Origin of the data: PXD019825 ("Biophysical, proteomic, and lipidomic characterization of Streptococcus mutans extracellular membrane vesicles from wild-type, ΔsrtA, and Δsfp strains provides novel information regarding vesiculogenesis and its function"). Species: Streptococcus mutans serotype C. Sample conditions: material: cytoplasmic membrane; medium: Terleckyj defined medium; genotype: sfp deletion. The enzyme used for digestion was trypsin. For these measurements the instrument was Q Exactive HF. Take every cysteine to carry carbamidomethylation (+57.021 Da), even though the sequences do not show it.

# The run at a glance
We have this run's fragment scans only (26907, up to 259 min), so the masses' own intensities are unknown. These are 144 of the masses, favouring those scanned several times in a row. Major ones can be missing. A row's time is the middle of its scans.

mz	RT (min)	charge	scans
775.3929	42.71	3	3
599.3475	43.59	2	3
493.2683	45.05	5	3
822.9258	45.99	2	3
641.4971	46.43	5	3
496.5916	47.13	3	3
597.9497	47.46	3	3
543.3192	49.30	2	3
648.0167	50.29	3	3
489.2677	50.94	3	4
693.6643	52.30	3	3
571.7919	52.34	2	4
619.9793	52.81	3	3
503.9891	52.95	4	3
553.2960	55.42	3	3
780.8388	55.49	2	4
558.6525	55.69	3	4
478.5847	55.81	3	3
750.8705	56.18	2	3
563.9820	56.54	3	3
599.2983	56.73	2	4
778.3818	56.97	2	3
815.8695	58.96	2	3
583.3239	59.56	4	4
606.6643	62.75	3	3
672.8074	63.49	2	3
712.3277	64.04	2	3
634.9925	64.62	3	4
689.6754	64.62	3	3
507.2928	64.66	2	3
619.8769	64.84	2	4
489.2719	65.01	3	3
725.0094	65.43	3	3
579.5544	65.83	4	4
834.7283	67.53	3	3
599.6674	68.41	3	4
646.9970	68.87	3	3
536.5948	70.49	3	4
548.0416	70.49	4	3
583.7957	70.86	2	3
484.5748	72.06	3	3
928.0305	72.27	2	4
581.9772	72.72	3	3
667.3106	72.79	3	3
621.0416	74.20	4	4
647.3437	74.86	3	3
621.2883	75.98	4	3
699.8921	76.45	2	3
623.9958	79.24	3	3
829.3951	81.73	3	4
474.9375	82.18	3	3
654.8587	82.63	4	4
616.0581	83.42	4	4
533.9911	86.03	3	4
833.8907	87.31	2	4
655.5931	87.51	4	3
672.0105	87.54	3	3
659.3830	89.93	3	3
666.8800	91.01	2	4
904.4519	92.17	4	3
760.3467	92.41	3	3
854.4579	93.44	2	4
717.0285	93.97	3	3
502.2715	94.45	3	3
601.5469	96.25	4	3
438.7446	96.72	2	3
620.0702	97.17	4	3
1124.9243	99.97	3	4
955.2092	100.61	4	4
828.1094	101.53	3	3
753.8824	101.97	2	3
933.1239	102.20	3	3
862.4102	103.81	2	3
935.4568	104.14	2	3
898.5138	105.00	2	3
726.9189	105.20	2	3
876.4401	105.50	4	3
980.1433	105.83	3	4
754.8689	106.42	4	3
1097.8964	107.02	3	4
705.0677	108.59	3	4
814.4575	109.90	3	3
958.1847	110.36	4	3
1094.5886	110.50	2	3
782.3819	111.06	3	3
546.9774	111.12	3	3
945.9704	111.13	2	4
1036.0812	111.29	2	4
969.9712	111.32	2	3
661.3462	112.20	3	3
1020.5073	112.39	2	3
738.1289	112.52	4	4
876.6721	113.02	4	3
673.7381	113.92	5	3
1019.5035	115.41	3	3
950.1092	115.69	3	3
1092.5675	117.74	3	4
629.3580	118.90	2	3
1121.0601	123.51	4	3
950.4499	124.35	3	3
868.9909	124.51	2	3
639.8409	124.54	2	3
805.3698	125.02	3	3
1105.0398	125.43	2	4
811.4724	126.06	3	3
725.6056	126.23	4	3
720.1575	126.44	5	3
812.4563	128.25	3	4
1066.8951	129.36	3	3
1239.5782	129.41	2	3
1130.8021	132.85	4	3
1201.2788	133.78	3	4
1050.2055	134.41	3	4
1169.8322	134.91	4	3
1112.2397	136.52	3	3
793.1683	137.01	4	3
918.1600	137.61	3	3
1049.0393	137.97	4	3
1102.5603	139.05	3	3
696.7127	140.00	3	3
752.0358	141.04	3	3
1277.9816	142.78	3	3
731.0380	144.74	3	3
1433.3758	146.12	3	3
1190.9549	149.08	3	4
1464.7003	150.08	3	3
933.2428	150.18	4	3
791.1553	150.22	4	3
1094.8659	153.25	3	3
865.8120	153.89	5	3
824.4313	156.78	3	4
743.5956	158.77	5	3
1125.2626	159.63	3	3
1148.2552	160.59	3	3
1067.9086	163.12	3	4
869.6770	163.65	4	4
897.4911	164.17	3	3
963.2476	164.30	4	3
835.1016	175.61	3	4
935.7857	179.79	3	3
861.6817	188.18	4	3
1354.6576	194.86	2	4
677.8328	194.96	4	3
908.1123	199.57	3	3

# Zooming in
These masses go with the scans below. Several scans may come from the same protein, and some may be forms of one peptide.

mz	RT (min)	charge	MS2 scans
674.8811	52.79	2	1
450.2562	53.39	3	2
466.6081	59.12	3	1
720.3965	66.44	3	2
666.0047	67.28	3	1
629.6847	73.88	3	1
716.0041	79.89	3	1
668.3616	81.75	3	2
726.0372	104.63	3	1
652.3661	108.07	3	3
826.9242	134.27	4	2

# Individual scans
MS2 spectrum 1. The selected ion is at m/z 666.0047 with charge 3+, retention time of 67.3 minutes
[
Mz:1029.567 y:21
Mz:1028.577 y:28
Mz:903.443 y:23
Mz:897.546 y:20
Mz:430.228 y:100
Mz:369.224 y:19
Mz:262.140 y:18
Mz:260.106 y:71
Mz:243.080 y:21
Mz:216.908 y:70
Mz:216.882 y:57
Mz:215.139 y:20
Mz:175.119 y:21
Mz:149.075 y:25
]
Explained peaks:
mz,ion
262.140,y2 +DK
430.228,y4 +PA
897.546,y9
260.106,b2 +MQ
243.080,b2-NH3
215.139,IT internal
Interpretation: MQITQGMDGHGILIAPADK
Confidence in the match: 60%
Could also be: other (40%)

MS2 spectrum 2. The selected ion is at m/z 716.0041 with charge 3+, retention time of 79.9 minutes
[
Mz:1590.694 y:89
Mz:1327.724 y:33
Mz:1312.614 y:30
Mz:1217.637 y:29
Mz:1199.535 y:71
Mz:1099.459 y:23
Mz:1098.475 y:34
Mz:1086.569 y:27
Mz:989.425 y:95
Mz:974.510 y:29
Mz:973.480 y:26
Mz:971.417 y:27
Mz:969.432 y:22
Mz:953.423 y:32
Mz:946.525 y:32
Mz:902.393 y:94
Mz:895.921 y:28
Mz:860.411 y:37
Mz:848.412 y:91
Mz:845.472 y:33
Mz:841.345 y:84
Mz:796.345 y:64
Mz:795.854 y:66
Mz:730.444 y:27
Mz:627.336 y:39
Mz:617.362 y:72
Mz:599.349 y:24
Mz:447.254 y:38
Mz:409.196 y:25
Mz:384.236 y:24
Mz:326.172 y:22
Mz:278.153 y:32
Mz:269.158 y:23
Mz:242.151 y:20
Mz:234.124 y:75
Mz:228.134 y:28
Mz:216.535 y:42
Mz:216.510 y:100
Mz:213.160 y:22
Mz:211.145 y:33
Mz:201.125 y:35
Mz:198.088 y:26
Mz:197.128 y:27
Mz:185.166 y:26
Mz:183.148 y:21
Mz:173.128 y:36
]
Explained peaks:
mz,ion
278.153,y2 +MK
409.196,y3 +M
841.345,y7
969.432,y8 +K
1098.475,y9 +E
1199.535,y10 +T
1312.614,y11 +L
1590.694,y13 +YD
795.854,y13++
895.921,y15++ +TV
242.151,b3 +AGI
860.411,b16-H2O++
Interpretation: AGINTVYDLTEKSESEMMK
Confidence in the match: 99%
Could also be: n/a

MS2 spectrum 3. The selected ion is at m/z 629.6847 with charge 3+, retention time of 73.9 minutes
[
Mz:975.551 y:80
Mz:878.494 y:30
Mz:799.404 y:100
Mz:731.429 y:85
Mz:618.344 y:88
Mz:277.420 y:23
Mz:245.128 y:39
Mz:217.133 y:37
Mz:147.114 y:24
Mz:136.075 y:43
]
Explained peaks:
mz,ion
147.114,y1 +K
618.344,y6
731.429,y7 +I
878.494,y8 +F
975.551,y9 +P
799.404,b7
217.133,PF-CO internal
245.128,PF internal
136.075,immonium Y
Interpretation: IIYHSQGLPFIAEATVK
Confidence in the match: 90%
Could also be: n/a

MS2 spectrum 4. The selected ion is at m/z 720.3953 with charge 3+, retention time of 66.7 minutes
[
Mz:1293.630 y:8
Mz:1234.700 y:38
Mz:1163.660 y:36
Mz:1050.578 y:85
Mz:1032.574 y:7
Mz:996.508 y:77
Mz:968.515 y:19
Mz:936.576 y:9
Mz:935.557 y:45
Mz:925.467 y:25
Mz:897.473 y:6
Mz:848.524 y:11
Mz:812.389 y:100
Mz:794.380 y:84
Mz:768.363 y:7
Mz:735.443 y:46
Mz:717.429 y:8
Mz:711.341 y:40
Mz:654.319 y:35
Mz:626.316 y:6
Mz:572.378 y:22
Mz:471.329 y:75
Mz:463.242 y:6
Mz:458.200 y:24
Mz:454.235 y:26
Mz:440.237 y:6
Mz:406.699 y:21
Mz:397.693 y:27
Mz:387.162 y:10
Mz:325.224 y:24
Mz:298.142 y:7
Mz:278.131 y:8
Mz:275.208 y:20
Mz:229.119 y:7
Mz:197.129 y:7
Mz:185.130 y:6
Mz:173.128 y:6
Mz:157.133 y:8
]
Explained peaks:
mz,ion
275.208,y2 +KK
471.329,y4 +PV
572.378,y5 +T
735.443,y6 +Y
848.524,y7 +I
935.557,y8 +S
1050.578,y9 +D
1163.660,y10 +I
1234.700,y11 +A
387.162,b3 +RDD
458.200,b4 +A
278.131,b5++ +P
654.319,b6 +V
711.341,b7 +G
812.389,b8 +T
406.699,b8++
925.467,b9 +L
463.242,b9++
996.508,b10 +A
717.429,y6-H2O
1032.574,y9-H2O
794.380,b8-H2O
397.693,b8-H2O++
454.235,b9-H2O++
1293.630,b13-H2O
897.473,a9
968.515,a10
157.133,LA-CO internal
185.130,LA internal
197.129,PV internal
229.119,ID internal
325.224,PVK internal
Interpretation: RDDAPVGTLAIDSIYTPVKK
Confidence in the match: 99%
Could also be: n/a

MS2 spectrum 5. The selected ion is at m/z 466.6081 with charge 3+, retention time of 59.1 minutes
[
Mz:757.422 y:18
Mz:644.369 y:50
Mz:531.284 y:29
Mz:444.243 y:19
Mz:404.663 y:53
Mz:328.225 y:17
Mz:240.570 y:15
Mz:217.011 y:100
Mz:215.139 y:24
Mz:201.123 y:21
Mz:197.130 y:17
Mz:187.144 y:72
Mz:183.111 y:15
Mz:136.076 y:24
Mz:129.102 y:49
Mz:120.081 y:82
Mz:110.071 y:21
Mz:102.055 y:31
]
Explained peaks:
mz,ion
531.284,y5
644.369,y6 +L
215.139,b2 +TL
328.225,b3 +I
129.102,y1-H2O
197.130,b2-H2O
187.144,a2
Interpretation: TLIANQILAANQK
Confidence in the match: 90%
Could also be: n/a

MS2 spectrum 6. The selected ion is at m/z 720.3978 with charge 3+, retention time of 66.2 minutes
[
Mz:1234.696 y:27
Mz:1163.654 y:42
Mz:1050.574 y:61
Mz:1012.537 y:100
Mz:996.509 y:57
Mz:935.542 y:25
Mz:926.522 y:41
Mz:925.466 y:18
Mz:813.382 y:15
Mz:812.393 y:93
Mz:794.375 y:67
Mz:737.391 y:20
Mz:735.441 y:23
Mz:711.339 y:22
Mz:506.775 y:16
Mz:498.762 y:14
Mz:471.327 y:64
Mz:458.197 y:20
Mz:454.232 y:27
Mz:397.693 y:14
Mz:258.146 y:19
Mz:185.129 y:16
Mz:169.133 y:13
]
The same precursor as scan 4. Recurring here: that scan's b9, b10, y4, y6, y8, y9, y10 and y11.
Explained peaks:
mz,ion
471.327,y4
735.441,y6 +YT
935.542,y8 +SI
1050.574,y9 +D
1163.654,y10 +I
1234.696,y11 +A
458.197,b4
711.339,b7 +PVG
812.393,b8 +T
925.466,b9 +L
996.509,b10 +A
498.762,b10++
794.375,b8-H2O
397.693,b8-H2O++
454.232,b9-H2O++
185.129,LA internal
258.146,VGT internal
Interpretation: RDDAPVGTLAIDSIYTPVKK
Confidence in the match: 90%
Could also be: n/a

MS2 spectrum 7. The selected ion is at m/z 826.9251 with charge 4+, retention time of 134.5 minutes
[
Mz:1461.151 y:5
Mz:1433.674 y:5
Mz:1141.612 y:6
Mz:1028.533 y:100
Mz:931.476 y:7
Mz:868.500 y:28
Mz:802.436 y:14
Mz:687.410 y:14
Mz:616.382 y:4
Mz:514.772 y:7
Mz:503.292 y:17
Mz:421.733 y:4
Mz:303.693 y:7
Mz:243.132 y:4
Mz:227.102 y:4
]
Explained peaks:
mz,ion
503.292,y5
616.382,y6 +L
687.410,y7 +A
802.436,y8 +D
931.476,y9 +E
1028.533,y10 +P
514.772,y10++
1141.612,y11 +I
1433.674,b13
227.102,PE internal
243.132,IE internal
Interpretation: VGSNDNFDKLTIEIMTNGTIIPEDALGLSAR
Confidence in the match: 90%
Could also be: n/a

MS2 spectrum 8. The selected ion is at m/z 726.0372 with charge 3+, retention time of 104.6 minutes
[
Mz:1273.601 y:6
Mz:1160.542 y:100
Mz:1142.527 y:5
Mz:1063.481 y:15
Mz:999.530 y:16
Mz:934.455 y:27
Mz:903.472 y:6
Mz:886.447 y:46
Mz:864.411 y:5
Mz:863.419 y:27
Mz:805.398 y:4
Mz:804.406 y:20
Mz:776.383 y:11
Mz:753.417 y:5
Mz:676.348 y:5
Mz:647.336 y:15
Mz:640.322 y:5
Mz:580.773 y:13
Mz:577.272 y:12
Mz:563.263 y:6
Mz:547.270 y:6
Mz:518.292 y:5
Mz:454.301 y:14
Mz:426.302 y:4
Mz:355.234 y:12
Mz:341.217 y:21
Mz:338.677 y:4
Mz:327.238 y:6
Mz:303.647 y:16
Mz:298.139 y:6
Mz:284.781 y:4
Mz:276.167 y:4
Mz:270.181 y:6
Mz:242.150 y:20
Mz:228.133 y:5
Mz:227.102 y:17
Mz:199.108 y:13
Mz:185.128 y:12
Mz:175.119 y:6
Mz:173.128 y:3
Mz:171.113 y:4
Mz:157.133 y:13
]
Explained peaks:
mz,ion
175.119,y1 +R
276.167,y2 +T
518.292,y4 +EI
647.336,y5 +E
776.383,y6 +E
934.455,y8 +AS
1063.481,y9 +E
1160.542,y10 +P
580.773,y10++
171.113,b2 +VA
228.133,b3 +G
563.263,b6 +GFM
676.348,b7 +L
804.406,b8 +Q
903.472,b9 +V
1142.527,y10-H2O
886.447,b9-NH3
999.530,b10-NH3
199.108,PE-CO internal
227.102,PE internal
242.150,LQ internal
298.139,PEA internal
341.217,LQV internal
454.301,LQVL internal
Interpretation: VAGGFMLQVLPEASEEEITR
Confidence in the match: 99%
Could also be: n/a

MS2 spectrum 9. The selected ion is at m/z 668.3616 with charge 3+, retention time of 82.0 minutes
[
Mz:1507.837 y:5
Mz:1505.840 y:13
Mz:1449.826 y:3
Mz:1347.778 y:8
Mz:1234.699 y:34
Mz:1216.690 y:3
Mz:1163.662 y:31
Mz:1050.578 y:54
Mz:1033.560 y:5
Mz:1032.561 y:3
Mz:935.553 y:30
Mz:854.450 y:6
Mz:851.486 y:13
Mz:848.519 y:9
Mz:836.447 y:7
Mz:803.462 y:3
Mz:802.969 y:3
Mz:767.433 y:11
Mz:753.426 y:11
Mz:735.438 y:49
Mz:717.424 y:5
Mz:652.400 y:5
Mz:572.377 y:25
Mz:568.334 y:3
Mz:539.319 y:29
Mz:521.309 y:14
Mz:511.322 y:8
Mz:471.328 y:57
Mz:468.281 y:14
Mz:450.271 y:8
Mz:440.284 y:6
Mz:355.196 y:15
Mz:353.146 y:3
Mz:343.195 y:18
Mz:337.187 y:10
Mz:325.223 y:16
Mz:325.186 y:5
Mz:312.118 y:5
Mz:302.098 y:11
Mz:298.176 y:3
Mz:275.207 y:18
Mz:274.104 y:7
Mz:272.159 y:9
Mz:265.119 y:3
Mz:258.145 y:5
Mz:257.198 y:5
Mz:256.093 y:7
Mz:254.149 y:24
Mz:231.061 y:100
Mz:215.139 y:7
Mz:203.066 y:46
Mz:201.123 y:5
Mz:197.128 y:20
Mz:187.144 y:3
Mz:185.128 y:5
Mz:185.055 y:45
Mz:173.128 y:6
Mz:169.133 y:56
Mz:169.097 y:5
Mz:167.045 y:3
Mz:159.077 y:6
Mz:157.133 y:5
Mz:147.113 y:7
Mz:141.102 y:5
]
Against scan 4, the neutral mass is about 156.10 Da lighter. The peaks in common include scan 4's y4, y5, y6, y7, y8, y9, y10 and y11. Shifted by that mass: scan 4's b3 to 231.061 (b2 here), b4 to 302.098 (b3 here).
Explained peaks:
mz,ion
147.113,y1 +K
275.207,y2 +K
471.328,y4 +PV
572.377,y5 +T
735.438,y6 +Y
848.519,y7 +I
935.553,y8 +S
468.281,y8++
1050.578,y9 +D
1163.662,y10 +I
1234.699,y11 +A
1347.778,y12 +L
1505.840,y14 +GT
753.426,y14++
802.969,y15++ +V
851.486,y16++ +P
231.061,b2 +DD
302.098,b3 +A
257.198,y2-H2O
717.424,y6-H2O
1032.561,y9-H2O
1033.560,y9-NH3
1216.690,y11-H2O
203.066,a2
274.104,a3
141.102,AP-CO internal
157.133,LA-CO internal
159.077,GT internal
169.097,AP internal
169.133,PV-CO internal
173.128,SI-CO internal
185.128,LA internal
187.144,TL-CO internal
197.128,PV internal
201.123,SI internal
215.139,TL internal
254.149,PVG internal
258.145,VGT internal
265.119,YT internal
272.159,GTL internal
298.176,TPV internal
325.186,APVG internal
325.223,PVK internal
343.195,GTLA internal
355.196,PVGT internal
539.319,PVGTLA internal
Interpretation: DDAPVGTLAIDSIYTPVKK
Confidence in the match: 99%
Could also be: n/a

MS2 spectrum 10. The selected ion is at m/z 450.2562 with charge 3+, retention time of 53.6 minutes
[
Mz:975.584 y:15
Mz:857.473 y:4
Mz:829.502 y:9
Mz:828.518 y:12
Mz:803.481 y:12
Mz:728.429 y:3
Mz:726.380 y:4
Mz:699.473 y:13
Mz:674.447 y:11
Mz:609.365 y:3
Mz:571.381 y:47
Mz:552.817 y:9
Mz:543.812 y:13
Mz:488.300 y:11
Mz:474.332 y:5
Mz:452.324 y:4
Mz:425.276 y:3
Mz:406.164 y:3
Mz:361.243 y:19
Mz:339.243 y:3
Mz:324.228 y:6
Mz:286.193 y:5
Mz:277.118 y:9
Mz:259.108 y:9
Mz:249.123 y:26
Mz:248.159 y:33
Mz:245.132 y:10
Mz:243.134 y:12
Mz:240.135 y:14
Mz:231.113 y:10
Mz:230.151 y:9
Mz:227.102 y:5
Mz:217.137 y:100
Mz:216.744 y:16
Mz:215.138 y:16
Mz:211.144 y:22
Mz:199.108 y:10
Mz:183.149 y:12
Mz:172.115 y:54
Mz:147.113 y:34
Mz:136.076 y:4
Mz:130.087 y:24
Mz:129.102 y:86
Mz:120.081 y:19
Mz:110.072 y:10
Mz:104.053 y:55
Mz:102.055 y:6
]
Explained peaks:
mz,ion
147.113,y1 +K
248.159,y2 +T
361.243,y3 +I
474.332,y4 +I
571.381,y5 +P
286.193,y5++
699.473,y6 +K
828.518,y7 +E
975.584,y8 +F
488.300,y8++
552.817,y9++ +E
609.365,y10++ +I
245.132,b2 +MI
129.102,y1-H2O
130.087,y1-NH3
230.151,y2-H2O
543.812,y9-H2O++
217.137,a2
183.149,PI-CO internal
211.144,PI internal
215.138,IT internal
243.134,IE internal
249.123,EF-CO internal
259.108,EF-H2O internal
277.118,EF internal
324.228,PII internal
425.276,PIIT internal
452.324,KPII internal
102.055,immonium E
104.053,immonium M
120.081,immonium F
Interpretation: MIEFEKPIITK
Confidence in the match: 99%
Could also be: n/a

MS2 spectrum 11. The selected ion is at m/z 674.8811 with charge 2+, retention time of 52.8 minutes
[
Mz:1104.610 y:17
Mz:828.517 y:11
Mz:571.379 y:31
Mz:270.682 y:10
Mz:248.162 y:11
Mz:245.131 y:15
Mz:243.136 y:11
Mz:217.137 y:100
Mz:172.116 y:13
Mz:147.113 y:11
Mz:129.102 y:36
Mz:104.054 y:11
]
Same neutral mass as scan 10, in a different charge state. The peaks in common include scan 10's b2, y1, y2, y5 and y7.
Explained peaks:
mz,ion
147.113,y1 +K
248.162,y2 +T
571.379,y5 +PII
828.517,y7 +EK
1104.610,y9 +EF
245.131,b2 +MI
129.102,y1-H2O
217.137,a2
243.136,IE internal
104.054,immonium M
Interpretation: MIEFEKPIITK
Confidence in the match: 99%
Could also be: n/a

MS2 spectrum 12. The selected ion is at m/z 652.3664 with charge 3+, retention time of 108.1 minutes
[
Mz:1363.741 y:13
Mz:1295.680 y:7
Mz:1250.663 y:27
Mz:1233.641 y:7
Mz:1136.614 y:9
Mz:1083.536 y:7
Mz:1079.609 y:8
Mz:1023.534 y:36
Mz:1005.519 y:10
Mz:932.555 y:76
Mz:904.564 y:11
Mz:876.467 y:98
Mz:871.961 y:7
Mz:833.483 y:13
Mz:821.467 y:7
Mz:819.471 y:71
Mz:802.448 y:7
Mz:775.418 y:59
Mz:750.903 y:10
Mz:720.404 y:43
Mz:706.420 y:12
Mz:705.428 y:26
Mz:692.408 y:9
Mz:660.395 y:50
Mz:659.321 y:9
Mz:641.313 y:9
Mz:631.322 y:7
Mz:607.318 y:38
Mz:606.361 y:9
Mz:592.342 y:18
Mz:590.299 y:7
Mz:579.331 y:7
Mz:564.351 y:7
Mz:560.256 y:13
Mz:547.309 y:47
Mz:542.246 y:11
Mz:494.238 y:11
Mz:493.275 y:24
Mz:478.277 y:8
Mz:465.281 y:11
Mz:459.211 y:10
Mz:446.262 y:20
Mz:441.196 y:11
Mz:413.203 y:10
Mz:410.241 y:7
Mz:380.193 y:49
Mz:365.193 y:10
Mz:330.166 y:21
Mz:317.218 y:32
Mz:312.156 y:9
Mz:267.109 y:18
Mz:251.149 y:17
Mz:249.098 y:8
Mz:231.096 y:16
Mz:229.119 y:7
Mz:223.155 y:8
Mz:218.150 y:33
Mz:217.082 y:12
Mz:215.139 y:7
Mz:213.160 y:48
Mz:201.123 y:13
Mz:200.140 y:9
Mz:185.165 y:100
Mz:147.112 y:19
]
Explained peaks:
mz,ion
147.112,y1 +K
218.150,y2 +A
317.218,y3 +V
446.262,y4 +E
547.309,y5 +T
660.395,y6 +L
775.418,y7 +D
876.467,y8 +T
1023.534,y9 +F
1136.614,y10 +L
1250.663,y11 +N
1363.741,y12 +L
750.903,y13++ +H
871.961,y15++ +IE
213.160,b2 +VL
592.342,b5 +IEH
705.428,b6 +L
819.471,b7 +N
410.241,b7++
932.555,b8 +L
1079.609,b9 +F
200.140,y2-H2O
201.123,y2-NH3
1005.519,y9-H2O
1233.641,y11-NH3
802.448,b7-NH3
185.165,a2
564.351,a5
904.564,a8
215.139,LT internal
217.082,TD internal
223.155,HL-CO internal
229.119,DL internal
231.096,TE internal
249.098,EH-H2O internal
251.149,HL internal
267.109,EH internal
312.156,TDL-H2O internal
330.166,TDL internal
365.193,HLN internal
380.193,IEH internal
459.211,DLTE internal
478.277,HLNL internal
493.275,LIEH internal
494.238,EHLN internal
Interpretation: VLIEHLNLFTDLTEVAK
Confidence in the match: 99%
Could also be: n/a

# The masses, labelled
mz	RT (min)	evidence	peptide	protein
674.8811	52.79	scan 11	MIEFEKPIITK	rpoA
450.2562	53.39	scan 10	MIEFEKPIITK	rpoA
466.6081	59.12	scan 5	TLIANQILAANQK	hslO
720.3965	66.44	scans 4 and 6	RDDAPVGTLAIDSIYTPVKK	rpoA
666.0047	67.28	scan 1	MQITQGMDGHGILIAPADK (uncertain)	murF, if the peptide is right
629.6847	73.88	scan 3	IIYHSQGLPFIAEATVK	AAA family ATPase (A0AAX1K3D5)
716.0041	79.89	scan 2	AGINTVYDLTEKSESEMMK	rpoA
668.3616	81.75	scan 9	DDAPVGTLAIDSIYTPVKK	rpoA
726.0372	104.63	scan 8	VAGGFMLQVLPEASEEEITR	hslO
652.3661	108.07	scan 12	VLIEHLNLFTDLTEVAK	rpoA
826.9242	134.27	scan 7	VGSNDNFDKLTIEIMTNGTIIPEDALGLSAR	rpoA

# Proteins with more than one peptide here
- Scans 2, 4, 6, 7, 9, 10, 11 and 12: 6 peptides of DNA-directed RNA polymerase subunit alpha (rpoA, Q8DS36). These scans cover residues 1-11, 154-173, 183-230 and 267-285 of its 312 residues.
- Scans 5 and 8: 2 peptides of 33 kDa chaperonin (hslO, Q8CWZ3). These scans cover residues 45-57 and 170-189 of its 290 residues.